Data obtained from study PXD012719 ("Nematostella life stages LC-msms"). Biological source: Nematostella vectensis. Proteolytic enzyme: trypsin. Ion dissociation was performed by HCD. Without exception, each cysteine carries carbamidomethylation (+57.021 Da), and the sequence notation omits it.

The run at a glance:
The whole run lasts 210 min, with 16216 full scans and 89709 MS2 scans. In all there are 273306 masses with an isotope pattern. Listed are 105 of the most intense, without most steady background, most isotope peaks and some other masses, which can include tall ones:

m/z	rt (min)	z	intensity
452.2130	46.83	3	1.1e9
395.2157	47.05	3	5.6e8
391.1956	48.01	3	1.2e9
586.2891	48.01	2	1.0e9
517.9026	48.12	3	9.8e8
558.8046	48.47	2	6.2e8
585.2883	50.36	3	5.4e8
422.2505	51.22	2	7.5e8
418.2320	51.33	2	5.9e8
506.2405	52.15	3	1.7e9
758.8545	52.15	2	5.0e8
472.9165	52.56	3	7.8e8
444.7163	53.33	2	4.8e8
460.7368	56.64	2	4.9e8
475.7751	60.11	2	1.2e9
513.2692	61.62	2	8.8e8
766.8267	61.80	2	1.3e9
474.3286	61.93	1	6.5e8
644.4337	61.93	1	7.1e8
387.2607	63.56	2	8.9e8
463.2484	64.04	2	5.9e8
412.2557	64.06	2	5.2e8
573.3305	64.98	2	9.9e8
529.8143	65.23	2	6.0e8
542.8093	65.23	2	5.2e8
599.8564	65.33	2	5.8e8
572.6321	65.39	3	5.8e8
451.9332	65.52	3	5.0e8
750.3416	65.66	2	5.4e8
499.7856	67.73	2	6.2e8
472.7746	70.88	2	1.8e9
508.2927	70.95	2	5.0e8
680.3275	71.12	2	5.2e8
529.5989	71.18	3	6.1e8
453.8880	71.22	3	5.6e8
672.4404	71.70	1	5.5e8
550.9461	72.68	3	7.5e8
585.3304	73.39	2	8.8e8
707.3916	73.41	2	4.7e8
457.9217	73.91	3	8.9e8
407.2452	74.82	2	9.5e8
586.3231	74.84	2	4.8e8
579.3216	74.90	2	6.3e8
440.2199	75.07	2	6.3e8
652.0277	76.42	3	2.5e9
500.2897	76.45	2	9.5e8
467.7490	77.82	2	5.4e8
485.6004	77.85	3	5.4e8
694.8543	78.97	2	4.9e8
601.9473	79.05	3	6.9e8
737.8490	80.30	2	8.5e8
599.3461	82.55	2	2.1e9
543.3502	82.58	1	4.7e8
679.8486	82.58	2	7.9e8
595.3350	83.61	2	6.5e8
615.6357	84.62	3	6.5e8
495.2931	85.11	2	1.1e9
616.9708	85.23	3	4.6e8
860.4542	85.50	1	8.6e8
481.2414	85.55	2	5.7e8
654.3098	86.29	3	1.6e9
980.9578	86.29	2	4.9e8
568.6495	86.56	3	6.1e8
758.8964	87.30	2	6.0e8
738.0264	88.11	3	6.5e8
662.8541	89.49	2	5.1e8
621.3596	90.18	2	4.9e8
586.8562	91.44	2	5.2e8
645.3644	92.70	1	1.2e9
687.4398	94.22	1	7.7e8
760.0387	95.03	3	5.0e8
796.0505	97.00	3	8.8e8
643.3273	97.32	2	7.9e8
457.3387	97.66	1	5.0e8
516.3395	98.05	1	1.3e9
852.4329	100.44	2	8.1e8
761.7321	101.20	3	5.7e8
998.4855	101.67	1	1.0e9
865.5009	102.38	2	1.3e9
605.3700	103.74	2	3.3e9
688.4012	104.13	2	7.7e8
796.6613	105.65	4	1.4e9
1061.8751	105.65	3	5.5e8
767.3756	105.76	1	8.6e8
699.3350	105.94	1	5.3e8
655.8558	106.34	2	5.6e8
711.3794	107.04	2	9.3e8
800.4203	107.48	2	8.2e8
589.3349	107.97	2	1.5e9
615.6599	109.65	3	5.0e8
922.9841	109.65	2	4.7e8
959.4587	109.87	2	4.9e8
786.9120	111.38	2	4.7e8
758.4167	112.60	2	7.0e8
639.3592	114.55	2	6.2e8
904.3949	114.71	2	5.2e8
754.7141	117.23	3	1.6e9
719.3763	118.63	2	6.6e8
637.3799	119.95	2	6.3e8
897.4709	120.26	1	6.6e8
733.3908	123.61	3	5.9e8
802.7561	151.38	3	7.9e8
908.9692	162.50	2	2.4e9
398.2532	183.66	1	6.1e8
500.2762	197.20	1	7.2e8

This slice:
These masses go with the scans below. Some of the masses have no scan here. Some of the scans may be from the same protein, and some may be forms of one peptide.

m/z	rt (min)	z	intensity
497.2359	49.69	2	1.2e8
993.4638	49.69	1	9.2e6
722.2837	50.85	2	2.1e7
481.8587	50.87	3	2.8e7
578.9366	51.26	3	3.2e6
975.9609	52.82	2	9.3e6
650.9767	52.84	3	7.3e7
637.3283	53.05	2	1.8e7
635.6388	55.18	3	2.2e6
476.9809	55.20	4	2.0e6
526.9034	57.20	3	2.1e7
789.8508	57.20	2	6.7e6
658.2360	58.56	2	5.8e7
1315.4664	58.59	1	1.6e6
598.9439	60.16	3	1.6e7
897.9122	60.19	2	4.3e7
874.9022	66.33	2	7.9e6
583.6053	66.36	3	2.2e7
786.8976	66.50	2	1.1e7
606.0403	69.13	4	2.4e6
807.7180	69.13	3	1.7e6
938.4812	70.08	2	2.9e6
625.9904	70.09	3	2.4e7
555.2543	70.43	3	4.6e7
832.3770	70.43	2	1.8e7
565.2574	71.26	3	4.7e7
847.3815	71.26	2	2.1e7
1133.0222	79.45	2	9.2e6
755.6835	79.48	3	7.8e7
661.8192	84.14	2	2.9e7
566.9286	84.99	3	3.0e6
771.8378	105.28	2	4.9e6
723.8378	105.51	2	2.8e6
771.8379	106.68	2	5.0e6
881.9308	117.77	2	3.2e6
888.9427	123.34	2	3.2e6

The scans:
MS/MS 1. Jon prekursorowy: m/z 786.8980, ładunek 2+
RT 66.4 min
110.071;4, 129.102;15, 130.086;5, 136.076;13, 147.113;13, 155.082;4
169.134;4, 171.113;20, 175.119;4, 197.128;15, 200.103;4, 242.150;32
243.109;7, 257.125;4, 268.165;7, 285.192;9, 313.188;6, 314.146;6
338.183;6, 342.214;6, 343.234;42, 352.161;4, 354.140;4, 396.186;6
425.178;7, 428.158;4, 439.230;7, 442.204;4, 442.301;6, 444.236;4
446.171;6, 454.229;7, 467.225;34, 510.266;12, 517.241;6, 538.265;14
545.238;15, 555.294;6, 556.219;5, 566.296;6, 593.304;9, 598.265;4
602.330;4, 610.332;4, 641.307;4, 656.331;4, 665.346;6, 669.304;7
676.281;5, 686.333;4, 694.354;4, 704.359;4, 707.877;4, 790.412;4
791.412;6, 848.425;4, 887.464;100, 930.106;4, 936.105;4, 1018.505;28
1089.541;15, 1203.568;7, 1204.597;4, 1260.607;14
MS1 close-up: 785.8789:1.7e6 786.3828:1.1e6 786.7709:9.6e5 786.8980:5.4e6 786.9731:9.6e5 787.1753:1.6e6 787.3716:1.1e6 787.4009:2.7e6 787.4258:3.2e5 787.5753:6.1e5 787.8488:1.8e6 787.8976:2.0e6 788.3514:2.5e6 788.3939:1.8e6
Peak labels: {"y1 +K": 147.113, "y3 +PV": 343.234, "y4 +V": 442.301, "y5 +C": 602.330, "y7 +TS": 790.412, "y8 +P": 887.464, "y8++": 444.236, "y9 +M": 1018.505, "y10 +A": 1089.541, "y12 +GN": 1260.607, "b2 +LG": 171.113, "b3 +A": 242.150, "b4 +A": 313.188, "b7 +GNA": 555.294, "b8 +M": 686.333, "y1-H2O": 129.102, "y1-NH3": 130.086, "b6-NH3": 467.225, "b7-NH3": 538.265, "b8-NH3": 669.304, "a4": 285.192, "internal VP-CO": 169.134, "internal VP": 197.128, "internal GAA": 200.103, "internal AGN": 243.109, "internal GAAG": 257.125, "internal AAGN": 314.146, "internal PTSC": 446.171, "internal PTSCV": 545.238}
First choice: LGAAGNAMPTSCVPVK
How sure: 0.99
Protein: UMOD/GP2/OIT3-like D8C domain-containing protein (NEMVEDRAFT_v1g200164, A7RPI2)

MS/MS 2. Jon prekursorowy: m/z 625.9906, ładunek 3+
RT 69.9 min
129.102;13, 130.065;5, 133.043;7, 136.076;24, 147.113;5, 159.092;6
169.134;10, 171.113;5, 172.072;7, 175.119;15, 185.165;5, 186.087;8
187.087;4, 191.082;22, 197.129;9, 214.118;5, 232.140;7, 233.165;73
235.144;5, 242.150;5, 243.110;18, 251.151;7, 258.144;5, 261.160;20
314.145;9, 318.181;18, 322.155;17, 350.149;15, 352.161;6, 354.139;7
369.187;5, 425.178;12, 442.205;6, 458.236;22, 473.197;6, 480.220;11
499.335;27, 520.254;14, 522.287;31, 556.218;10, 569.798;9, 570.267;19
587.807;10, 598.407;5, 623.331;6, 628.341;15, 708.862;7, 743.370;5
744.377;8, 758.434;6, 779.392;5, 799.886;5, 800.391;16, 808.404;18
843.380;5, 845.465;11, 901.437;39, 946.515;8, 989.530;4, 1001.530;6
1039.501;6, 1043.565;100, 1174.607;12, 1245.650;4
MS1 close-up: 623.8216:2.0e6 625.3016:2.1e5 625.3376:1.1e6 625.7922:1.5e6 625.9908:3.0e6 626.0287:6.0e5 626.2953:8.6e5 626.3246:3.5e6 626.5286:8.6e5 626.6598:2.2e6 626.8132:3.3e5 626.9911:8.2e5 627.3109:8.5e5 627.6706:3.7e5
Peak labels: {"y1 +R": 175.119, "y4 +PVK": 499.335, "y5 +V": 598.407, "y6 +C": 758.434, "y7 +S": 845.465, "y8 +T": 946.515, "y9 +P": 1043.565, "y9++": 522.287, "y10 +M": 1174.607, "y10++": 587.807, "y11 +A": 1245.650, "y11++": 623.331, "y13++ +GN": 708.862, "y14++ +A": 744.377, "y16++ +GA": 808.404, "b2 +FL": 261.160, "b3 +G": 318.181, "y16-NH3++": 799.886, "a2": 233.165, "internal VP-CO": 169.134, "internal LG": 171.113, "internal GN": 172.072, "internal NA": 186.087, "internal VP": 197.129, "internal LGA": 242.150, "internal AGN": 243.110, "internal AAGN": 314.145, "Imm-C(cam)": 133.043}
First choice: FLGAAGNAMPTSCVPVKR
How sure: 0.99
Protein: UMOD/GP2/OIT3-like D8C domain-containing protein (NEMVEDRAFT_v1g200164, A7RPI2)

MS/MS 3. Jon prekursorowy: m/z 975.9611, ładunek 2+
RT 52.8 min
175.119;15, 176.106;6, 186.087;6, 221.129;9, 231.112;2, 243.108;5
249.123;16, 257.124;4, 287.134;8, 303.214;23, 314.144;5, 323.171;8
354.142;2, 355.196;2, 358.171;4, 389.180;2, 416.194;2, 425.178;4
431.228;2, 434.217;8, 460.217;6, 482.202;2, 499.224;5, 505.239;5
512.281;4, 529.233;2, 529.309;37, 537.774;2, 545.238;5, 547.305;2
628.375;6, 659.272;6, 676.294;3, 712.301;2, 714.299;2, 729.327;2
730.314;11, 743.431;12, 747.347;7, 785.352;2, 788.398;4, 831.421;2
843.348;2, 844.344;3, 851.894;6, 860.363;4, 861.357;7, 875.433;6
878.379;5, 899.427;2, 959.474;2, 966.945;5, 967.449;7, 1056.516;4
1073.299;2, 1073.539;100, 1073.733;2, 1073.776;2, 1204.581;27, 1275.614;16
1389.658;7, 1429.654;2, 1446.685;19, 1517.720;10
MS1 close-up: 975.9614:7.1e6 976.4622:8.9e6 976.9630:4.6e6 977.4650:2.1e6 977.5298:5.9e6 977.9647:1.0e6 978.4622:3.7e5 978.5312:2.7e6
Peak labels: {"y1 +R": 175.119, "y2 +K": 303.214, "y4 +PE": 529.309, "y5 +V": 628.375, "y6 +C": 788.398, "y7 +S": 875.433, "y9 +PT": 1073.539, "y10 +M": 1204.581, "y11 +A": 1275.614, "y12 +N": 1389.658, "y13 +G": 1446.685, "y14 +A": 1517.720, "y16++ +GQ": 851.894, "b2 +FT": 249.123, "b5 +GQA": 505.239, "b7 +GN": 676.294, "b8 +A": 747.347, "b9 +M": 878.379, "y4-NH3": 512.281, "y9-NH3": 1056.516, "y13-NH3": 1429.654, "b2-H2O": 231.112, "b4-H2O": 416.194, "b6-NH3": 545.238, "b7-NH3": 659.272, "b8-H2O": 729.327, "b8-NH3": 730.314, "b9-H2O": 860.363, "b9-NH3": 861.357, "a2": 221.129, "precursor-H2O++": 966.945, "precursor-NH3++": 967.449, "internal GQ": 186.087, "internal AGN": 243.108, "internal GQA": 257.124, "internal TGQ": 287.134, "internal GQAG": 314.144, "internal PEK": 355.196, "internal TGQA": 358.171}
First choice: FTGQAGNAMPTSCVPEKR
How sure: 0.99
Protein: a variant or close relative of UMOD/GP2/OIT3-like D8C domain-containing protein (NEMVEDRAFT_v1g200164, A7RPI2)

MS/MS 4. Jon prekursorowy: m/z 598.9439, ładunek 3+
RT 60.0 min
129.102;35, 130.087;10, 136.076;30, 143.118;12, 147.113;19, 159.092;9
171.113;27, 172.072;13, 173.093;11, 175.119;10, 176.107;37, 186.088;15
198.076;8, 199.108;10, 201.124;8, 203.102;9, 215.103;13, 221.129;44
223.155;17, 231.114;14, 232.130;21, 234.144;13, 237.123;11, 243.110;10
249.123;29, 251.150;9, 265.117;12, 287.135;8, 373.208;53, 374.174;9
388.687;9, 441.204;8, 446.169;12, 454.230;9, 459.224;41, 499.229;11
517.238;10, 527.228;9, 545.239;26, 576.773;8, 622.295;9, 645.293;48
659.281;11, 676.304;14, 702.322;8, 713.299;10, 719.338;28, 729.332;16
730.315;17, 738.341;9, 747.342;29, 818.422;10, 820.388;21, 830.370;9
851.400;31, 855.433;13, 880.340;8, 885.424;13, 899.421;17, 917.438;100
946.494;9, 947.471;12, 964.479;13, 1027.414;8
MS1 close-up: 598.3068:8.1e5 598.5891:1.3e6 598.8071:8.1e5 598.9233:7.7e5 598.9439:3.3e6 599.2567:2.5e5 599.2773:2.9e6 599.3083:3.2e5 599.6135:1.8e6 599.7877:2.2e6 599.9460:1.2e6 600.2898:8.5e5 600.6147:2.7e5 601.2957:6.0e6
Compared with scan 3, the neutral mass is about 156.10 Da lighter. Shared peaks include scan 3's b2, b7 and b8. Moved by the same mass: that scan's y2 to 147.113 (y1 here), y4 to 373.208 (y3 here), y7 to 719.338 (y6 here), y9 to 917.438 (y8 here).
Peak labels: {"y1 +K": 147.113, "y3 +PE": 373.208, "y6 +SCV": 719.338, "y7 +T": 820.388, "y8 +P": 917.438, "y8++": 459.224, "b2 +FT": 249.123, "b7": 676.304, "b8 +A": 747.342, "y1-H2O": 129.102, "y1-NH3": 130.087, "y8-H2O": 899.421, "b2-H2O": 231.114, "b6-NH3": 545.239, "b7-NH3": 659.281, "b8-H2O": 729.332, "b8-NH3": 730.315, "a2": 221.129, "internal PT-CO": 171.113, "internal GN": 172.072, "internal GQ": 186.088, "internal PT": 199.108, "internal AGN": 243.110, "internal TGQ": 287.135, "internal PTSC": 446.169}
First choice: FTGQAGNAMPTSCVPEK
How sure: 0.99
Protein: a variant or close relative of UMOD/GP2/OIT3-like D8C domain-containing protein (NEMVEDRAFT_v1g200164, A7RPI2)

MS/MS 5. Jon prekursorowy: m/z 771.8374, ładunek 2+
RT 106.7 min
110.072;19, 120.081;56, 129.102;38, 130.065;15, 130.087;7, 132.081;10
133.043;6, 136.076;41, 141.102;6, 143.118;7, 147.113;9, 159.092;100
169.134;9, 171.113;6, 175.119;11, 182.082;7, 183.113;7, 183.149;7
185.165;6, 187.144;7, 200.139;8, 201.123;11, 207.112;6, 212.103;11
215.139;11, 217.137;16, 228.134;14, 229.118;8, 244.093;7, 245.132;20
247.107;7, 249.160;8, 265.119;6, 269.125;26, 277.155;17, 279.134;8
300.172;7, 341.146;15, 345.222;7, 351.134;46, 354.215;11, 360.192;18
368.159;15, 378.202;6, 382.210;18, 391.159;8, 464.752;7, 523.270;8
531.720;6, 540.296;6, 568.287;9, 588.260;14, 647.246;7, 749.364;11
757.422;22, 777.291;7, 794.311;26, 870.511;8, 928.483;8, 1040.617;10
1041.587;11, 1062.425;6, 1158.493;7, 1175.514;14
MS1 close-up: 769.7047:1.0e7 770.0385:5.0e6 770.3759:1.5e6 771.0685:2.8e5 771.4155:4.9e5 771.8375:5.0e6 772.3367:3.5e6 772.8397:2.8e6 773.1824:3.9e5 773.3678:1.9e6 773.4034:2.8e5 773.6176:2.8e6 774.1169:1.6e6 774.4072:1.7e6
Peak labels: {"y1 +Y": 182.082, "y2 +W": 368.159, "y6": 749.364, "b5": 647.246, "b6 +F": 794.311, "b9 +PGN": 1062.425, "b9++": 531.720, "b10 +L": 1175.514, "b10++": 588.260, "b6-NH3": 777.291, "b10-NH3": 1158.493, "a1": 133.043, "internal PGN": 269.125, "internal PGNL": 382.210, "internal NEF": 391.159, "internal PGNLW": 568.287, "Imm-F": 120.081, "Imm-Y": 136.076, "Imm-W": 159.092}
First choice: CDKNEFPGNLWY
How sure: 0.75
Protein: UMOD/GP2/OIT3-like D8C domain-containing protein (NEMVEDRAFT_v1g200164, A7RPI2), if the peptide is right

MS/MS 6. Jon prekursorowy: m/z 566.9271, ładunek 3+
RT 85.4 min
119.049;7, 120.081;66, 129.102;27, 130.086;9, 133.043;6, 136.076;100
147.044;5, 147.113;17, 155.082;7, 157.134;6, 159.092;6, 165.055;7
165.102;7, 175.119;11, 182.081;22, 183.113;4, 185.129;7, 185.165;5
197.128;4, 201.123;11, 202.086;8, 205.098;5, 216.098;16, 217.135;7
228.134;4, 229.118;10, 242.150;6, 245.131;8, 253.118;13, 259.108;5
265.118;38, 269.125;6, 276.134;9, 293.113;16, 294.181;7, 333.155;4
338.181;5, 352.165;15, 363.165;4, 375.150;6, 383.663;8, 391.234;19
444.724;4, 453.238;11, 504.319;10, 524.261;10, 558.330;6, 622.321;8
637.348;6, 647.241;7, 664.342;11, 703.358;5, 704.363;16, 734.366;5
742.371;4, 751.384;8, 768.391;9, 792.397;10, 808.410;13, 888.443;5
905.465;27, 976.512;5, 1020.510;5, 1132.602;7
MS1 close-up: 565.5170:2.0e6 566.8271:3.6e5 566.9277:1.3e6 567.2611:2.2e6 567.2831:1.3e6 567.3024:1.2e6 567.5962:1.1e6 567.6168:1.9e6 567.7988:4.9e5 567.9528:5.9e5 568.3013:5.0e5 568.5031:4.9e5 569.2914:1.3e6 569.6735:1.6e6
Peak labels: {"y1 +R": 175.119, "y2 +Y": 338.181, "y3 +W": 524.261, "y4 +L": 637.348, "y5 +N": 751.384, "y6 +G": 808.410, "y7 +P": 905.465, "y7++": 453.238, "b5": 647.241, "y5-NH3": 734.366, "y7-NH3": 888.443, "y7-NH3++": 444.724, "y11-H2O++": 703.358, "a1": 133.043, "internal PGN": 269.125, "Imm-F": 120.081, "Imm-Y": 136.076, "Imm-W": 159.092}
First choice: CDKNEFPGNLWYR
How sure: 0.99
Protein: UMOD/GP2/OIT3-like D8C domain-containing protein (NEMVEDRAFT_v1g200164, A7RPI2)

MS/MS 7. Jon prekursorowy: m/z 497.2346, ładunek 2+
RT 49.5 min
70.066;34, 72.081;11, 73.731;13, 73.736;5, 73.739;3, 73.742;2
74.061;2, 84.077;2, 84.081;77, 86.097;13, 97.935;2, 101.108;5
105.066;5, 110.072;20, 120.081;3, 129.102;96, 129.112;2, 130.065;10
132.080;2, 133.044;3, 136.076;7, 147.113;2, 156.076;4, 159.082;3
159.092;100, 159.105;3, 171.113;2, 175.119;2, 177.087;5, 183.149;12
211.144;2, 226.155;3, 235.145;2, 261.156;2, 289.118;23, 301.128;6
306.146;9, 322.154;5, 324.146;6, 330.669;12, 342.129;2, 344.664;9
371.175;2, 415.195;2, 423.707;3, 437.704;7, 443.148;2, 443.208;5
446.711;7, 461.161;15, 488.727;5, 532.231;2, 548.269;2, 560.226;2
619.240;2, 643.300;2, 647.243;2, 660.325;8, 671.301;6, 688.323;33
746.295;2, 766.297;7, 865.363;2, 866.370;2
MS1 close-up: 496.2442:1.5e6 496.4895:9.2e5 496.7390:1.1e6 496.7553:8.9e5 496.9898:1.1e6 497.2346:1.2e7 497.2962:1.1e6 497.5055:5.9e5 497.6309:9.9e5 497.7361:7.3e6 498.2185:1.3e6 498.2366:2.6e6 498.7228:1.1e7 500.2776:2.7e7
Peak labels: {"y2 +WT": 306.146, "y3 +H": 443.208, "y5 +CY": 766.297, "y6 +V": 865.363, "b5": 688.323, "b5++": 344.664, "b6++ +W": 437.704, "b2-NH3": 211.144, "b3-NH3": 371.175, "b5-NH3": 671.301, "a1": 101.108, "a5": 660.325, "precursor-NH3++": 488.727, "internal CYH": 461.161, "internal VCYH": 560.226, "internal CYHW": 647.243, "Imm-V": 72.081, "Imm-T": 74.061, "Imm-K-NH3": 84.081, "Imm-H": 110.072, "Imm-C(cam)": 133.044, "Imm-Y": 136.076, "Imm-W": 159.092, "y6 isotope": 866.370}
First choice: KVCYHWT
How sure: 0.95
Protein: UMOD/GP2/OIT3-like D8C domain-containing protein (NEMVEDRAFT_v1g200164, A7RPI2)

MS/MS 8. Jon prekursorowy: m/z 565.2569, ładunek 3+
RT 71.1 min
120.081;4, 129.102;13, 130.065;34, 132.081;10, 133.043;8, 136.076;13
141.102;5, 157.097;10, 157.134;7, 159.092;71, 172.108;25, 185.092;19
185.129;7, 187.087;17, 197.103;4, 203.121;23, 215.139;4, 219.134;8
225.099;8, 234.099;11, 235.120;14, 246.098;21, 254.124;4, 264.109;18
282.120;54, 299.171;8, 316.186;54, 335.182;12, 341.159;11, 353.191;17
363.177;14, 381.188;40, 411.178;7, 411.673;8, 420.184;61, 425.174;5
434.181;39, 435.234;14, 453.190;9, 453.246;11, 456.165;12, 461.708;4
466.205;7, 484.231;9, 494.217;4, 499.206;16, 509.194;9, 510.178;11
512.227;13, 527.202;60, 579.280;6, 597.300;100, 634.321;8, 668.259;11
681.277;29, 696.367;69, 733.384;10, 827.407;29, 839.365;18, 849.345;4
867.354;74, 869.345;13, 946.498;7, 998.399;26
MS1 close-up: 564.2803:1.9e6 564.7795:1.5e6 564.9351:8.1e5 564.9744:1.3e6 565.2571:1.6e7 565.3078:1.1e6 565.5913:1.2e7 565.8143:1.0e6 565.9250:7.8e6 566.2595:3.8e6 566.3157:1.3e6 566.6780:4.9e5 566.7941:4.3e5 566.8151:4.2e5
Peak labels: {"y2 +SL": 219.134, "y3 +P": 316.186, "y4 +H": 453.246, "y6 +GS": 597.300, "y7 +V": 696.367, "y8 +M": 827.407, "b4": 456.165, "b5 +A": 527.202, "b7 +PG": 681.277, "b8 +W": 867.354, "b8++": 434.181, "b9 +M": 998.399, "y4-H2O": 435.234, "b5-H2O": 509.194, "b8-H2O": 849.345, "b8-H2O++": 425.174, "a1": 133.043, "a5": 499.206, "a8": 839.365, "internal VG-CO": 129.102, "internal VG": 157.097, "internal PS": 185.092, "internal SH-CO": 197.103, "internal SH": 225.099, "internal HP": 235.120, "internal GSH-H2O": 264.109, "internal GSH": 282.120, "internal PGW": 341.159, "internal HAPG": 363.177, "internal VGSH": 381.188, "Imm-W": 159.092}
First choice: CGTHAPGWMVGSHPSL
How sure: 0.99
Protein: UMOD/GP2/OIT3-like D8C domain-containing protein (NEMVEDRAFT_v1g200164, A7RPI2)

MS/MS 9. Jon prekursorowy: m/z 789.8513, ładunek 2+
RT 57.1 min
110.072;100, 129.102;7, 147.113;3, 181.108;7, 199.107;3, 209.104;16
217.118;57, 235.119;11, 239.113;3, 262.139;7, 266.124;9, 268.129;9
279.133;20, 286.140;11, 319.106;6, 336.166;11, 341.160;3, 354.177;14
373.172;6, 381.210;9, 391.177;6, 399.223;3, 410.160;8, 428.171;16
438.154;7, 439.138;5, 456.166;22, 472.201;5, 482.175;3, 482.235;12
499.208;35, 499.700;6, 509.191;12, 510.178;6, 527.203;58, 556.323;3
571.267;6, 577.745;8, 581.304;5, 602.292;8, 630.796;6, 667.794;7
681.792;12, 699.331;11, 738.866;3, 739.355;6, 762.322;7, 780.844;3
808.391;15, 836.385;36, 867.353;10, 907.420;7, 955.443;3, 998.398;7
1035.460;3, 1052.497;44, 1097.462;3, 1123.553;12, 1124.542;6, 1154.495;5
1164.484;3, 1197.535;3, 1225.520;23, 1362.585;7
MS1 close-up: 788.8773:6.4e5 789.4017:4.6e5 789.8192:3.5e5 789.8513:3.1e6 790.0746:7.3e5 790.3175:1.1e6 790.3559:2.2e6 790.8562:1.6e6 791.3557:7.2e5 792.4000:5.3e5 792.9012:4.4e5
Peak labels: {"y2 +PT": 217.118, "y3 +H": 354.177, "y5 +GA": 482.235, "y6 +V": 581.304, "y9 +GWM": 955.443, "y10 +P": 1052.497, "y12++ +HA": 630.796, "b3 +CGT": 319.106, "b4 +H": 456.166, "b5 +A": 527.203, "b8 +PGW": 867.353, "b9 +M": 998.398, "b9++": 499.700, "b10 +V": 1097.462, "b11 +G": 1154.495, "b11++": 577.745, "b12 +A": 1225.520, "b13 +H": 1362.585, "b13++": 681.792, "y2-H2O": 199.107, "y3-H2O": 336.166, "b4-H2O": 438.154, "b5-H2O": 509.191, "a4": 428.171, "a5": 499.208, "precursor-H2O++": 780.844, "internal HA-CO": 181.108, "internal HA": 209.104, "internal HP": 235.119, "internal TH": 239.113, "internal GAH": 266.124, "internal PGW": 341.160, "internal PGWM": 472.201, "internal PGWMV": 571.267, "Imm-H": 110.072}
First choice: CGTHAPGWMVGAHPT
How sure: 0.99
Protein: UMOD/GP2/OIT3-like D8C domain-containing protein (NEMVEDRAFT_v1g200164, A7RPI2)

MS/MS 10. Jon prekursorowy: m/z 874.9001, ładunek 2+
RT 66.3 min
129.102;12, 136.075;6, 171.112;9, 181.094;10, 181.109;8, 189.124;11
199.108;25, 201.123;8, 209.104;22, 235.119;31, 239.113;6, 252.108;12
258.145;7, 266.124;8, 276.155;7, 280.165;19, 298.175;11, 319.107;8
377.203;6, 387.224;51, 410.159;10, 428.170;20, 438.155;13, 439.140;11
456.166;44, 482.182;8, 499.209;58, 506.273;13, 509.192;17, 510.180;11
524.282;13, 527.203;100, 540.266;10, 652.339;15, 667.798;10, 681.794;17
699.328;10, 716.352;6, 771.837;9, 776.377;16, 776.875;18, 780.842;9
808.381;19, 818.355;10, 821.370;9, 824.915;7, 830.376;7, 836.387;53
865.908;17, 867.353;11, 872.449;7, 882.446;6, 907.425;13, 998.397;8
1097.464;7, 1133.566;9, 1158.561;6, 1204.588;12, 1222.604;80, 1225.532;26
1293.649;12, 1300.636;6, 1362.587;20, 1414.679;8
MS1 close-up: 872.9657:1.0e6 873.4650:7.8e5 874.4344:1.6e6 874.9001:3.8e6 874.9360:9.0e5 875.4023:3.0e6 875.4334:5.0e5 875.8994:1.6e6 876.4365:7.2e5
Against scan 9, this peptide measures about 170.10 Da heavier. The peaks in common include scan 9's b4, b5, b8, b9, b10, b12, b13 and b13++. Moved by the same mass: that scan's y2 to 387.224 (y4 here), y3 to 524.282 (y5 here), y5 to 652.339 (y7 here), y10 to 1222.604 (y12 here).
Peak labels: {"y2 +VA": 189.124, "y4 +PT": 387.224, "y5 +H": 524.282, "y7 +GA": 652.339, "y9 +MV": 882.446, "y12 +PGW": 1222.604, "y13 +A": 1293.649, "b3 +CGT": 319.107, "b4 +H": 456.166, "b5 +A": 527.203, "b8 +PGW": 867.353, "b9 +M": 998.397, "b10 +V": 1097.464, "b12 +GA": 1225.532, "b13 +H": 1362.587, "b13++": 681.794, "b15++ +PT": 780.842, "b16++ +V": 830.376, "y2-H2O": 171.112, "y5-H2O": 506.273, "y12-H2O": 1204.588, "b4-H2O": 438.155, "b5-H2O": 509.192, "b15-H2O++": 771.837, "b16-H2O++": 821.370, "a4": 428.170, "a5": 499.209, "precursor-H2O++": 865.908, "internal HA-CO": 181.109, "internal PT": 199.108, "internal TV": 201.123, "internal HA": 209.104, "internal HP": 235.119, "internal TH": 239.113, "internal GAH": 266.124, "internal PTV-H2O": 280.165, "internal PTV": 298.175}
First choice: CGTHAPGWMVGAHPTVA
How sure: 0.99
Protein: UMOD/GP2/OIT3-like D8C domain-containing protein (NEMVEDRAFT_v1g200164, A7RPI2)

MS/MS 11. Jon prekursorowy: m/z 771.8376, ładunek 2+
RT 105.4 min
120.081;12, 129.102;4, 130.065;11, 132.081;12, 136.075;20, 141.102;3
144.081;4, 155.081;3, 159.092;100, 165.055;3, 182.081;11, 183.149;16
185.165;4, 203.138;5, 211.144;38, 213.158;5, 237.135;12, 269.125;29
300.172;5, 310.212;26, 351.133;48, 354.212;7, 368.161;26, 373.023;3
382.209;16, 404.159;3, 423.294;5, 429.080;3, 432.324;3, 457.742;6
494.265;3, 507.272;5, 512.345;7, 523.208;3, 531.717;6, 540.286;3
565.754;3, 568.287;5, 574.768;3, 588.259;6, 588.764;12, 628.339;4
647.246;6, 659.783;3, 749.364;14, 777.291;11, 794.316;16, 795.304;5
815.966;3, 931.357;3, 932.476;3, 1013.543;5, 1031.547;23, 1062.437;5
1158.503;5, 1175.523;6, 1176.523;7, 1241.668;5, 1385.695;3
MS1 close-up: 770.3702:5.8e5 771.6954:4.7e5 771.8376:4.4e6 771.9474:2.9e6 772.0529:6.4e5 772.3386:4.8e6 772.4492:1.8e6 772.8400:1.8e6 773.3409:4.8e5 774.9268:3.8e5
Compared with scan 6, the neutral mass is about 156.10 Da lighter. The peaks in common include scan 6's b5. Shifted by that mass: that scan's y2 to 182.081 (y1 here), y3 to 368.161 (y2 here), y7 to 749.364 (y6 here).
Peak labels: {"y1 +Y": 182.081, "y2 +W": 368.161, "y6": 749.364, "b3 +CDK": 404.159, "b5 +NE": 647.246, "b6 +F": 794.316, "b9 +PGN": 1062.437, "b9++": 531.717, "b10 +L": 1175.523, "b10++": 588.259, "b6-NH3": 777.291, "b8-NH3": 931.357, "b9-NH3++": 523.208, "b10-NH3": 1158.503, "internal PG": 155.081, "internal PGN": 269.125, "internal LW": 300.172, "internal PGNL": 382.209, "internal PGNLW": 568.287, "Imm-F": 120.081, "Imm-Y": 136.075, "Imm-W": 159.092, "b10 isotope": 1176.523}
First choice: CDKNEFPGNLWY
How sure: 0.99
Protein: UMOD/GP2/OIT3-like D8C domain-containing protein (NEMVEDRAFT_v1g200164, A7RPI2)

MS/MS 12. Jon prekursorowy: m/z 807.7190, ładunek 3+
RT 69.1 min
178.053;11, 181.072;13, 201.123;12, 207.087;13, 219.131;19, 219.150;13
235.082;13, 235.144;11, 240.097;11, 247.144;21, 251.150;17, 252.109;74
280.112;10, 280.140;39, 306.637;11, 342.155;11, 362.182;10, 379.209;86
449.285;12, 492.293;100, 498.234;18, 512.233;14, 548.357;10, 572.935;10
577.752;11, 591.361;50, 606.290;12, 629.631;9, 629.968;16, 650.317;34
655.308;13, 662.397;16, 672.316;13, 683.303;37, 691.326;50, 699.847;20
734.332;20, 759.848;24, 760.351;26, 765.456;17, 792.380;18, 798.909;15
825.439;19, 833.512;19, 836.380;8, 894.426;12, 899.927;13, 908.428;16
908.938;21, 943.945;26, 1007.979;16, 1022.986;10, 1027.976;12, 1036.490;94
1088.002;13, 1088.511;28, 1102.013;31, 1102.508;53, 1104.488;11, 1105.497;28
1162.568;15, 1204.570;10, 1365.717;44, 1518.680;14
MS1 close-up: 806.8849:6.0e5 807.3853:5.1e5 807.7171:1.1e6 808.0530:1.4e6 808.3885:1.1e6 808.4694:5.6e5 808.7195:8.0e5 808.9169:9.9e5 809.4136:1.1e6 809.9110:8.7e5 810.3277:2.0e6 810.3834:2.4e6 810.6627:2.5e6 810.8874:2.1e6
Peak labels: {"y2 +VT": 219.131, "y6": 606.290, "y14++": 699.847, "b5++": 306.637, "b6 +A": 683.303, "b6++": 342.155, "b9++ +PGW": 512.233, "b10++ +M": 577.752, "b13++ +VGA": 691.326, "b14 +H": 1518.680, "b14++": 759.848, "b17++ +PTV": 908.428, "b18++ +A": 943.945, "b19++ +Q": 1007.979, "b20++ +G": 1036.490, "b21++ +M": 1102.013, "y2-H2O": 201.123, "b17-NH3++": 899.927, "b20-NH3++": 1027.976, "a6": 655.308, "b14++ isotope": 760.351, "b17++ isotope": 908.938, "b21++ isotope": 1102.508}
First choice: RCGTHAPGWMVGAHPTVAQGMVT
How sure: 0.99
Protein: UMOD/GP2/OIT3-like D8C domain-containing protein (NEMVEDRAFT_v1g200164, A7RPI2)

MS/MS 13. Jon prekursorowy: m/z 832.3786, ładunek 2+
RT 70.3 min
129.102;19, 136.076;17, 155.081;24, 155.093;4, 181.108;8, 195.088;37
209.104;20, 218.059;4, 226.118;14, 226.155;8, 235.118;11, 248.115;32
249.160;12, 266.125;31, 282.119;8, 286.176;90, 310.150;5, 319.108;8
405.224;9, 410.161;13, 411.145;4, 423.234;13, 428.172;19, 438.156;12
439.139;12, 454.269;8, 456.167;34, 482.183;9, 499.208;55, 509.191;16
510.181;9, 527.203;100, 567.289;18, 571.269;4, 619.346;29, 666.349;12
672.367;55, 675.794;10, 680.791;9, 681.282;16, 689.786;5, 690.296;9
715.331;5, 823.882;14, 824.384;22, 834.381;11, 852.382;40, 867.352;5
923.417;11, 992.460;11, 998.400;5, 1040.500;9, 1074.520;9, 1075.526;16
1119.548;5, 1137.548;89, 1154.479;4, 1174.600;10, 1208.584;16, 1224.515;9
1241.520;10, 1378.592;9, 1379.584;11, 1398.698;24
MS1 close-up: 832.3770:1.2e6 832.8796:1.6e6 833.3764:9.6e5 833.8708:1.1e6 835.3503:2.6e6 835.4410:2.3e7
Peak labels: {"y3 +PGL": 286.176, "y4 +H": 423.234, "y6 +GS": 567.289, "y7 +V": 666.349, "y10 +GWM": 1040.500, "y11 +P": 1137.548, "y12 +A": 1208.584, "b2 +CG": 218.059, "b3 +T": 319.108, "b4 +H": 456.167, "b5 +A": 527.203, "b7 +PG": 681.282, "b8 +W": 867.352, "b9 +M": 998.400, "b11 +VG": 1154.479, "b12 +S": 1241.520, "b13 +H": 1378.592, "b13++": 689.786, "y4-H2O": 405.224, "y11-H2O": 1119.548, "b4-H2O": 438.156, "b5-H2O": 509.191, "b13-H2O++": 680.791, "a4": 428.172, "a5": 499.208, "internal PG": 155.081, "internal HA-CO": 181.108, "internal HA": 209.104, "internal APG": 226.118, "internal HP": 235.118, "internal GSH": 282.119, "internal THA": 310.150, "internal PGWMV": 571.269, "b13 isotope": 1379.584}
First choice: CGTHAPGWMVGSHPGL
How sure: 0.99
Protein: a variant or close relative of UMOD/GP2/OIT3-like D8C domain-containing protein (NEMVEDRAFT_v1g200164, A7RPI2)

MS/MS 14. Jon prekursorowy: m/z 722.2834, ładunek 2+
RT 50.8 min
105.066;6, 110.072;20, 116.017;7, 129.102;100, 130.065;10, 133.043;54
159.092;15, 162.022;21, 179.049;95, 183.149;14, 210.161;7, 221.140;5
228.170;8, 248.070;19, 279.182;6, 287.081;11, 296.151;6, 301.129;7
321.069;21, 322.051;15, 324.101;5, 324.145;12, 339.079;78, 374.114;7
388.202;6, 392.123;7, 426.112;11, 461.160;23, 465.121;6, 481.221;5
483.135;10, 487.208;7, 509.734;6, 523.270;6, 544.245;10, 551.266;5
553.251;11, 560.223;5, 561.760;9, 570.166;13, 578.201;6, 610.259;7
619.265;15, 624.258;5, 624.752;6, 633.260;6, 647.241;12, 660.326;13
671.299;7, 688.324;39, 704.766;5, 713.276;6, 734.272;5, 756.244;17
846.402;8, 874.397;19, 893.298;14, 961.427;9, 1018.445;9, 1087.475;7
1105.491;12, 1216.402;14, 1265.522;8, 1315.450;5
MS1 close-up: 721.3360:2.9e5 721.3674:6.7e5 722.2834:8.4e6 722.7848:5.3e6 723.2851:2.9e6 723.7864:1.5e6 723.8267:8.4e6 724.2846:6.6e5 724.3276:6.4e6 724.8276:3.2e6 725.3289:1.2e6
Peak labels: {"y1 +C": 179.049, "y2 +C": 339.079, "y3 +S": 426.112, "y4 +G": 483.135, "y5 +S": 570.166, "y6 +W": 756.244, "y7 +H": 893.298, "y9 +CY": 1216.402, "y10 +V": 1315.450, "b2 +KV": 228.170, "b3 +C": 388.202, "b4 +Y": 551.266, "b5 +H": 688.324, "b6 +W": 874.397, "b7 +S": 961.427, "b7++": 481.221, "b8 +G": 1018.445, "b8++": 509.734, "b9 +S": 1105.491, "b9++": 553.251, "b10 +C": 1265.522, "b10++": 633.260, "y2-H2O": 321.069, "y4-H2O": 465.121, "b2-H2O": 210.161, "b5-NH3": 671.299, "b9-H2O": 1087.475, "b9-H2O++": 544.245, "b10-H2O++": 624.258, "b10-NH3++": 624.752, "a4": 523.270, "a5": 660.326, "a6": 846.402, "precursor-H2O++": 713.276, "internal SC": 248.070, "internal HW-CO": 296.151, "internal YH": 301.129, "internal CY": 324.101, "internal HW": 324.145, "internal SGSC": 392.123, "internal CYH": 461.160, "internal YHW": 487.208, "internal CYHW": 647.241, "Imm-H": 110.072, "Imm-C(cam)": 133.043, "Imm-W": 159.092}
First choice: KVCYHWSGSCC
How sure: 0.99
Protein: UMOD/GP2/OIT3-like D8C domain-containing protein (NEMVEDRAFT_v1g200164, A7RPI2)

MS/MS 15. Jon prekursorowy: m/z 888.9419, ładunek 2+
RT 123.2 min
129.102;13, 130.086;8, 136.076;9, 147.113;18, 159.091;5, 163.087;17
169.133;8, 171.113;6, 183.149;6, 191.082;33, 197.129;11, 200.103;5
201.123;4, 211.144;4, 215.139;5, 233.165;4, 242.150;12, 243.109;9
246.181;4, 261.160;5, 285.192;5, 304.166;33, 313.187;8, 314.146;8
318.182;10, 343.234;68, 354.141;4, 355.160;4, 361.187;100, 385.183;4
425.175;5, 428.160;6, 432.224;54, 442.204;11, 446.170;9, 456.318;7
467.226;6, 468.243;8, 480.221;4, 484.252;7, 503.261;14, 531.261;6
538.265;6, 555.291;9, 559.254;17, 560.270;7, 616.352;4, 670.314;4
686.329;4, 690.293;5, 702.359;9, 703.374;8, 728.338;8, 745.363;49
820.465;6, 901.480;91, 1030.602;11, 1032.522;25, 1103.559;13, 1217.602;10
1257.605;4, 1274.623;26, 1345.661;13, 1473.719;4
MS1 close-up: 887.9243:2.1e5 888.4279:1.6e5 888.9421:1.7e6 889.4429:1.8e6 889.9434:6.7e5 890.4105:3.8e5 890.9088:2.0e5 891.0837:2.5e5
Peak labels: {"y1 +K": 147.113, "y2 +V": 246.181, "y3 +P": 343.234, "y4 +I": 456.318, "y5 +C": 616.352, "y6 +S": 703.374, "y8 +PT": 901.480, "y9 +M": 1032.522, "y10 +A": 1103.559, "y11 +N": 1217.602, "y12 +G": 1274.623, "y13 +A": 1345.661, "y15 +GA": 1473.719, "b1 +(carb)-F": 191.082, "b2 +L": 304.166, "b3 +G": 361.187, "b4 +A": 432.224, "b5 +A": 503.261, "b8 +GNA": 745.363, "y1-H2O": 129.102, "y1-NH3": 130.086, "y12-NH3": 1257.605, "b8-NH3": 728.338, "a1": 163.087, "internal PV-CO": 169.133, "internal LG": 171.113, "internal IP-CO": 183.149, "internal PV": 197.129, "internal GAA": 200.103, "internal IP": 211.144, "internal LGA": 242.150, "internal AGN": 243.109, "internal LGAA": 313.187, "internal AAGN": 314.146, "internal PTSC": 446.170, "internal PTSCI": 559.254}
First choice: (carb)-FLGAAGNAMPTSCIPVK
How sure: 0.90
Protein: a variant or close relative of UMOD/GP2/OIT3-like D8C domain-containing protein (NEMVEDRAFT_v1g200164, A7RPI2)

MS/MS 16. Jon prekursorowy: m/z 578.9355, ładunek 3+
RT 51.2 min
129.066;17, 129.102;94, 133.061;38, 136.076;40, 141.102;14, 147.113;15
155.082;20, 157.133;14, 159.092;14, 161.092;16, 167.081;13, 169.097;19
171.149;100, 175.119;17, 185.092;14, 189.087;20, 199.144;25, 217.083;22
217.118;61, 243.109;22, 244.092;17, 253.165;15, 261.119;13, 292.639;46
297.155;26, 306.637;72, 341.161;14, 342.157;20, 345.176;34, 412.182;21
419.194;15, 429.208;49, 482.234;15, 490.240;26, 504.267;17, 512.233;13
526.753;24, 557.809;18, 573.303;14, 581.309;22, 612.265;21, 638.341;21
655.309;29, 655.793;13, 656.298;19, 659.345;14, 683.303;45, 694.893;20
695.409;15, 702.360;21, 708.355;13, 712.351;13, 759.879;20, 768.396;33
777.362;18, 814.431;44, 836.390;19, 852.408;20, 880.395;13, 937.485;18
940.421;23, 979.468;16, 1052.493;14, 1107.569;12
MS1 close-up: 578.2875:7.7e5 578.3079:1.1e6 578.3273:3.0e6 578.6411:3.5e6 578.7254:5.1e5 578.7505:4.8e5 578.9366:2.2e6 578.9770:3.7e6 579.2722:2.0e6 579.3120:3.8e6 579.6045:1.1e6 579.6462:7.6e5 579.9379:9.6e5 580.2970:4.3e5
Compared with scan 9, this peptide measures about 156.10 Da heavier. Shared peaks include that scan's y2, y5, y6 and y10. Moved by the same mass, divided by the ion's charge: that scan's b4 to 612.265 (b5 here), b5 to 683.303 (b6 here), b11++ to 655.793 (b12++ here).
Peak labels: {"y2 +PT": 217.118, "y5 +GAH": 482.234, "y6 +V": 581.309, "y7 +M": 712.351, "y10 +PGW": 1052.493, "y10++": 526.753, "b5": 612.265, "b5++": 306.637, "b6 +A": 683.303, "b6++": 342.157, "b8++ +PG": 419.194, "b9++ +W": 512.233, "b12++ +MVG": 655.793, "a6": 655.309, "internal PGW": 341.161, "Imm-W": 159.092, "b12++ isotope": 656.298}
First choice: RCGTHAPGWMVGAHPT
How sure: 0.99
Protein: UMOD/GP2/OIT3-like D8C domain-containing protein (NEMVEDRAFT_v1g200164, A7RPI2)

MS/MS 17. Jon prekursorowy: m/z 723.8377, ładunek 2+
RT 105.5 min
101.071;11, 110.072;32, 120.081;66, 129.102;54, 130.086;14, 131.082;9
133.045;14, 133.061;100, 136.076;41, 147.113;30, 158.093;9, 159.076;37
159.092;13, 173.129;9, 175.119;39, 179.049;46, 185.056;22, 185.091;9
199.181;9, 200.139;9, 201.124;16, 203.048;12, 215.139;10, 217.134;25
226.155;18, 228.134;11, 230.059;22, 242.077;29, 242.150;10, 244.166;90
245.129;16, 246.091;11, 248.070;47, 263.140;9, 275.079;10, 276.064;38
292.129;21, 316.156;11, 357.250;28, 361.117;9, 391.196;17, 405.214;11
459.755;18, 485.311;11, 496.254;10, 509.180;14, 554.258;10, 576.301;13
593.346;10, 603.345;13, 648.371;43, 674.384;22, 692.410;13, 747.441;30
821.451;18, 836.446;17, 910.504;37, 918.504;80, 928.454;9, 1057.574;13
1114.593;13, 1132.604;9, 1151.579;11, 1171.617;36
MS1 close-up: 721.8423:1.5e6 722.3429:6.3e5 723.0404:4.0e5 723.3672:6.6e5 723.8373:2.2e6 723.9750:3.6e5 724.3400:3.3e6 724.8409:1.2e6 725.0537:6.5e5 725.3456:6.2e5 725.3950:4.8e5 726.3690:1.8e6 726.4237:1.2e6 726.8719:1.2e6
Peak labels: {"y1 +K": 147.113, "y2 +P": 244.166, "y3 +L": 357.250, "y4 +Q": 485.311, "y5 +Y": 648.371, "y6 +V": 747.441, "y7 +Y": 910.504, "y8 +F": 1057.574, "y9 +G": 1114.593, "y10 +G": 1171.617, "b2 +N(deam)C": 276.064, "y1-H2O": 129.102, "y1-NH3": 130.086, "y2-H2O": 226.155, "a2": 248.070, "internal CGG": 275.079, "internal VYQ": 391.196, "internal YQL": 405.214, "internal YVYQ": 554.258, "Imm-Q": 101.071, "Imm-F": 120.081, "Imm-C(cam)": 133.045, "Imm-Y": 136.076}
First choice: N(deam)CGGFYVYQLPK
How sure: 0.99
Protein: UMOD/GP2/OIT3-like D8C domain-containing protein (NEMVEDRAFT_v1g200164, A7RPI2)

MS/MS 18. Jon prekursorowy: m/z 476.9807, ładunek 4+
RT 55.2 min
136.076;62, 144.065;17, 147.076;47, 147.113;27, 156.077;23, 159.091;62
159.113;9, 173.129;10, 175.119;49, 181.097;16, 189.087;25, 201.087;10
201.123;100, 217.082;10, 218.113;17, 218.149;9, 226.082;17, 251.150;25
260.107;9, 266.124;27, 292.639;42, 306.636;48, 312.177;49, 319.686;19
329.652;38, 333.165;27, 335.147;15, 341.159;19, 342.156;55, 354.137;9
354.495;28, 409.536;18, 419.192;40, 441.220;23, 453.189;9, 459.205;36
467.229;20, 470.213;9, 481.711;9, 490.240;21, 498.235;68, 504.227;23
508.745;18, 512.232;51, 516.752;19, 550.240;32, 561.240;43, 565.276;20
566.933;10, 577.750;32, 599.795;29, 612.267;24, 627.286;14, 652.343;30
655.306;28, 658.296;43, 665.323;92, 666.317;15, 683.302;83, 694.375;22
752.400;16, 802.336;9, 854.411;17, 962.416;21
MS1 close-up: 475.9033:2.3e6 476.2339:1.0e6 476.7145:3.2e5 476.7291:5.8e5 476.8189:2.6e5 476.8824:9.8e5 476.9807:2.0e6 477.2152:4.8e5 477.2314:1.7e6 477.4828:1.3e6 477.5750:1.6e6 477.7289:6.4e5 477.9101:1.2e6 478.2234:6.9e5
Against scan 10, this peptide measures about 156.11 Da heavier. The peaks in common include scan 10's y7. Moved by the same mass: scan 10's b4 to 612.267 (b5 here), b5 to 683.302 (b6 here).
Peak labels: {"y7": 652.343, "b5": 612.267, "b5++": 306.636, "b6 +A": 683.302, "b6++": 342.156, "b8++ +PG": 419.192, "b9++ +W": 512.232, "b10++ +M": 577.750, "b11++ +V": 627.286, "a6": 655.306, "internal GAH": 266.124, "internal PGW": 341.159, "Imm-W": 159.091}
First choice: RCGTHAPGWMVGAHPTVA
How sure: 0.90
Protein: UMOD/GP2/OIT3-like D8C domain-containing protein (NEMVEDRAFT_v1g200164, A7RPI2)

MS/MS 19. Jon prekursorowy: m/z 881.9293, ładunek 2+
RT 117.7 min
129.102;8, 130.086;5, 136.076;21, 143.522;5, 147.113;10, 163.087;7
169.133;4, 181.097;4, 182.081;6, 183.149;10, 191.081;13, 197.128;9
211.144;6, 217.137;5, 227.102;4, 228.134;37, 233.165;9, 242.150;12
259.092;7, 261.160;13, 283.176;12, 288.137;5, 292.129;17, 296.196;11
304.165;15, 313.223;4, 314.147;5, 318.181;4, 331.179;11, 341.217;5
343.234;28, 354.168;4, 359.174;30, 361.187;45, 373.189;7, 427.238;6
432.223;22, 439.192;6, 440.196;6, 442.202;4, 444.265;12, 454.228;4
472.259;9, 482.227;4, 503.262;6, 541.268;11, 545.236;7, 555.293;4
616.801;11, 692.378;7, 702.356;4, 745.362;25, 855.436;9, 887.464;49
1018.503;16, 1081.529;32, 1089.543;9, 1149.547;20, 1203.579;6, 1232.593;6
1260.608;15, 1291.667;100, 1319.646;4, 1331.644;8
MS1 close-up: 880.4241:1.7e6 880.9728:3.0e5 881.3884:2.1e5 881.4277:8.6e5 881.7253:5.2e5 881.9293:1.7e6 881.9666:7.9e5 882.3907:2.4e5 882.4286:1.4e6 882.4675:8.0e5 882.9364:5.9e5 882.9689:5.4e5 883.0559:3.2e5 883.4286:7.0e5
Compared with scan 1, the neutral mass is about 190.06 Da heavier. Shared peaks include that scan's y1, y3, y8, y9, y10 and y12. Shifted by that mass: scan 1's b3 to 432.223 (b4 here), b4 to 503.262 (b5 here), b7 to 745.362 (b8 here).
Peak labels: {"y1 +K": 147.113, "y3 +PV": 343.234, "y8": 887.464, "y9 +M": 1018.503, "y10 +A": 1089.543, "y11 +N": 1203.579, "y12 +G": 1260.608, "y13 +A": 1331.644, "b1 +(carb)-F": 191.081, "b2 +L": 304.165, "b3 +G": 361.187, "b4 +A": 432.223, "b5 +A": 503.262, "b8 +GNA": 745.362, "y1-H2O": 129.102, "y1-NH3": 130.086, "a1": 163.087, "internal LGA": 242.150, "internal VPV": 296.196, "internal AAGN": 314.147, "internal PTSCV": 545.236}
First choice: (carb)-FLGAAGNAMPTSCVPVK
How sure: 0.90
Protein: UMOD/GP2/OIT3-like D8C domain-containing protein (NEMVEDRAFT_v1g200164, A7RPI2)

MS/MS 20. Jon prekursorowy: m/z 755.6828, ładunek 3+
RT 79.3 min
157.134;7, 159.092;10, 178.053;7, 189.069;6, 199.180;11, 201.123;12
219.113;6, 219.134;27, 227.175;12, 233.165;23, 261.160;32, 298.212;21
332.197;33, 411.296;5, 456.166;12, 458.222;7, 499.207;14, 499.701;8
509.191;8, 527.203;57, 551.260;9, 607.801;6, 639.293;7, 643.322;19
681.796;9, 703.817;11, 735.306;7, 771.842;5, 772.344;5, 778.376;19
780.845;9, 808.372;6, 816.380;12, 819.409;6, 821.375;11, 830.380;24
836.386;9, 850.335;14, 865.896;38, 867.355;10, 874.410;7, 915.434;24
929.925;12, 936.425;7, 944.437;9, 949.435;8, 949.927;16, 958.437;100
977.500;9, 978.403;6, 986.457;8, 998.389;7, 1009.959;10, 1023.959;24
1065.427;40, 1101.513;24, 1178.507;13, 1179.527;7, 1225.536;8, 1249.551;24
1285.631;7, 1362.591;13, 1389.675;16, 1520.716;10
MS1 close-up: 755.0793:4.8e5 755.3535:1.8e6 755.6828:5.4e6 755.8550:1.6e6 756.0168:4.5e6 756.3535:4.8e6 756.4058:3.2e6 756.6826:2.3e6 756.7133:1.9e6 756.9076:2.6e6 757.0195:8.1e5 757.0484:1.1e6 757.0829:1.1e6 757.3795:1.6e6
Relative to scan 12, the neutral mass is about 156.11 Da lighter. The peaks in common include scan 12's y2. Shifted by that mass, divided by the ion's charge: scan 12's b6 to 527.203 (b5 here), b10++ to 499.701 (b9++ here), b14 to 1362.591 (b13 here), b14++ to 681.796 (b13++ here), b17++ to 830.380 (b16++ here).
Peak labels: {"y2 +VT": 219.134, "b4": 456.166, "b5 +A": 527.203, "b8 +PGW": 867.355, "b9 +M": 998.389, "b9++": 499.701, "b13": 1362.591, "b13++": 681.796, "b15++ +PT": 780.845, "b16++ +V": 830.380, "b17++ +A": 865.896, "b18++ +Q": 929.925, "b19++ +G": 958.437, "b20++ +M": 1023.959, "y2-H2O": 201.123, "b5-H2O": 509.191, "b15-H2O++": 771.842, "b16-H2O++": 821.375, "b19-H2O++": 949.435, "b19-NH3++": 949.927, "a5": 499.207, "internal GM": 189.069, "Imm-W": 159.092, "b15-H2O++ isotope": 772.344}
First choice: CGTHAPGWMVGAHPTVAQGMVT
How sure: 0.99
Protein: UMOD/GP2/OIT3-like D8C domain-containing protein (NEMVEDRAFT_v1g200164, A7RPI2)

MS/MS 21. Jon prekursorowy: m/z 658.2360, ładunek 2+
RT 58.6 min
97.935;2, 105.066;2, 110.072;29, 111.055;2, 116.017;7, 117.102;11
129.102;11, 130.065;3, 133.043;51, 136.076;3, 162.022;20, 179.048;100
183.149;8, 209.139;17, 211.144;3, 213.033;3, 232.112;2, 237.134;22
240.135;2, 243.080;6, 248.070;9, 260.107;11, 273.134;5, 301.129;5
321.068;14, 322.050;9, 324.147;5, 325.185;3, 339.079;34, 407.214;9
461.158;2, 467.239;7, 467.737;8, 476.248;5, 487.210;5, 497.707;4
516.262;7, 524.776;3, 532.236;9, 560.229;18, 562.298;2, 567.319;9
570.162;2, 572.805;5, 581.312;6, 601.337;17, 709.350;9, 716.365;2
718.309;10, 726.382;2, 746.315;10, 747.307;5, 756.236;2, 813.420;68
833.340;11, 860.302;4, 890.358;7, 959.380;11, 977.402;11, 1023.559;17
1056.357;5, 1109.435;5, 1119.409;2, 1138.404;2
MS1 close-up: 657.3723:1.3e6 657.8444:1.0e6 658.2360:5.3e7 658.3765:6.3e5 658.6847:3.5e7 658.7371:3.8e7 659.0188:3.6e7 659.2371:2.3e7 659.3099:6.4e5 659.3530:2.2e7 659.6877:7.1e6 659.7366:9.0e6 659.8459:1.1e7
Compared with scan 14, the neutral mass is about 128.09 Da lighter. Recurring here: that scan's y1, y2, y5 and y6. Shifted by that mass: that scan's b3 to 260.107 (b2 here), b5 to 560.229 (b4 here), b6 to 746.315 (b5 here), b7 to 833.340 (b6 here), b8 to 890.358 (b7 here).
Peak labels: {"y1 +C": 179.048, "y2 +C": 339.079, "y5 +SGS": 570.162, "y6 +W": 756.236, "y8 +YH": 1056.357, "b2 +VC": 260.107, "b4 +YH": 560.229, "b5 +W": 746.315, "b6 +S": 833.340, "b7 +G": 890.358, "b8 +S": 977.402, "y2-H2O": 321.068, "b8-H2O": 959.380, "b9-H2O": 1119.409, "a2": 232.112, "a4": 532.236, "a5": 718.309, "internal CYH": 461.158, "internal YHW": 487.210, "Imm-H": 110.072, "Imm-C(cam)": 133.043, "Imm-Y": 136.076}
First choice: VCYHWSGSCC
How sure: 0.99
Protein: UMOD/GP2/OIT3-like D8C domain-containing protein (NEMVEDRAFT_v1g200164, A7RPI2)

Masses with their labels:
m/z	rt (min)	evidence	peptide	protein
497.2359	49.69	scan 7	KVCYHWT	UMOD/GP2/OIT3-like D8C domain-containing protein (A7RPI2)
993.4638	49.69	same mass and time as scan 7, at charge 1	KVCYHWT	UMOD/GP2/OIT3-like D8C domain-containing protein (A7RPI2)
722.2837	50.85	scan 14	KVCYHWSGSCC	UMOD/GP2/OIT3-like D8C domain-containing protein (A7RPI2)
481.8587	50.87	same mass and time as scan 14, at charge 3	KVCYHWSGSCC	UMOD/GP2/OIT3-like D8C domain-containing protein (A7RPI2)
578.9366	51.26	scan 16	RCGTHAPGWMVGAHPT	UMOD/GP2/OIT3-like D8C domain-containing protein (A7RPI2)
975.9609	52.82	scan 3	FTGQAGNAMPTSCVPEKR	a variant or close relative of UMOD/GP2/OIT3-like D8C domain-containing protein (A7RPI2)
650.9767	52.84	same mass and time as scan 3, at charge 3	FTGQAGNAMPTSCVPEKR	a variant or close relative of UMOD/GP2/OIT3-like D8C domain-containing protein (A7RPI2)
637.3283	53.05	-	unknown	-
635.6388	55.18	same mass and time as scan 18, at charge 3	RCGTHAPGWMVGAHPTVA	UMOD/GP2/OIT3-like D8C domain-containing protein (A7RPI2)
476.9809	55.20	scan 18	RCGTHAPGWMVGAHPTVA	UMOD/GP2/OIT3-like D8C domain-containing protein (A7RPI2)
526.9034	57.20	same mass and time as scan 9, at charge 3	CGTHAPGWMVGAHPT	UMOD/GP2/OIT3-like D8C domain-containing protein (A7RPI2)
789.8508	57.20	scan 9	CGTHAPGWMVGAHPT	UMOD/GP2/OIT3-like D8C domain-containing protein (A7RPI2)
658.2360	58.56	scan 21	VCYHWSGSCC	UMOD/GP2/OIT3-like D8C domain-containing protein (A7RPI2)
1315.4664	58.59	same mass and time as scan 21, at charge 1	VCYHWSGSCC	UMOD/GP2/OIT3-like D8C domain-containing protein (A7RPI2)
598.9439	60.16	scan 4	FTGQAGNAMPTSCVPEK	a variant or close relative of UMOD/GP2/OIT3-like D8C domain-containing protein (A7RPI2)
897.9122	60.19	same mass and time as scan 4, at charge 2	FTGQAGNAMPTSCVPEK	a variant or close relative of UMOD/GP2/OIT3-like D8C domain-containing protein (A7RPI2)
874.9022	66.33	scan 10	CGTHAPGWMVGAHPTVA	UMOD/GP2/OIT3-like D8C domain-containing protein (A7RPI2)
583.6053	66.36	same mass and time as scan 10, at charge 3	CGTHAPGWMVGAHPTVA	UMOD/GP2/OIT3-like D8C domain-containing protein (A7RPI2)
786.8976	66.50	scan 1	LGAAGNAMPTSCVPVK	UMOD/GP2/OIT3-like D8C domain-containing protein (A7RPI2)
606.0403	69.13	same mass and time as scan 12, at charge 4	RCGTHAPGWMVGAHPTVAQGMVT	UMOD/GP2/OIT3-like D8C domain-containing protein (A7RPI2)
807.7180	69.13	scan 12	RCGTHAPGWMVGAHPTVAQGMVT	UMOD/GP2/OIT3-like D8C domain-containing protein (A7RPI2)
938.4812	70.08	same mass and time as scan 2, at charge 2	FLGAAGNAMPTSCVPVKR	UMOD/GP2/OIT3-like D8C domain-containing protein (A7RPI2)
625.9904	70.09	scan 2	FLGAAGNAMPTSCVPVKR	UMOD/GP2/OIT3-like D8C domain-containing protein (A7RPI2)
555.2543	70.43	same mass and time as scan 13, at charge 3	CGTHAPGWMVGSHPGL	a variant or close relative of UMOD/GP2/OIT3-like D8C domain-containing protein (A7RPI2)
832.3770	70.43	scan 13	CGTHAPGWMVGSHPGL	a variant or close relative of UMOD/GP2/OIT3-like D8C domain-containing protein (A7RPI2)
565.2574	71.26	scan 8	CGTHAPGWMVGSHPSL	UMOD/GP2/OIT3-like D8C domain-containing protein (A7RPI2)
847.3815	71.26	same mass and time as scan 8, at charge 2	CGTHAPGWMVGSHPSL	UMOD/GP2/OIT3-like D8C domain-containing protein (A7RPI2)
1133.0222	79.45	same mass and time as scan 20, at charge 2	CGTHAPGWMVGAHPTVAQGMVT	UMOD/GP2/OIT3-like D8C domain-containing protein (A7RPI2)
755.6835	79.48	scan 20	CGTHAPGWMVGAHPTVAQGMVT	UMOD/GP2/OIT3-like D8C domain-containing protein (A7RPI2)
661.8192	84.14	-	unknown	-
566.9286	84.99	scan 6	CDKNEFPGNLWYR	UMOD/GP2/OIT3-like D8C domain-containing protein (A7RPI2)
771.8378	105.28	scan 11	CDKNEFPGNLWY	UMOD/GP2/OIT3-like D8C domain-containing protein (A7RPI2)
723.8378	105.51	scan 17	N(deam)CGGFYVYQLPK	UMOD/GP2/OIT3-like D8C domain-containing protein (A7RPI2)
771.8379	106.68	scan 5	CDKNEFPGNLWY (uncertain)	UMOD/GP2/OIT3-like D8C domain-containing protein (A7RPI2), if the peptide is right
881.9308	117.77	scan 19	(carb)-FLGAAGNAMPTSCVPVK	UMOD/GP2/OIT3-like D8C domain-containing protein (A7RPI2)
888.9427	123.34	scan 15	(carb)-FLGAAGNAMPTSCIPVK	a variant or close relative of UMOD/GP2/OIT3-like D8C domain-containing protein (A7RPI2)

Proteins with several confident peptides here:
- Scans 1, 2, 3, 4, 6, 7, 8, 9, 10, 11, 12, 13, 14, 15, 16, 17, 18, 19, 20 and 21: 20 peptides of UMOD/GP2/OIT3-like D8C domain-containing protein (NEMVEDRAFT_v1g200164, A7RPI2) or of its close relatives. Scan 5 may belong here too.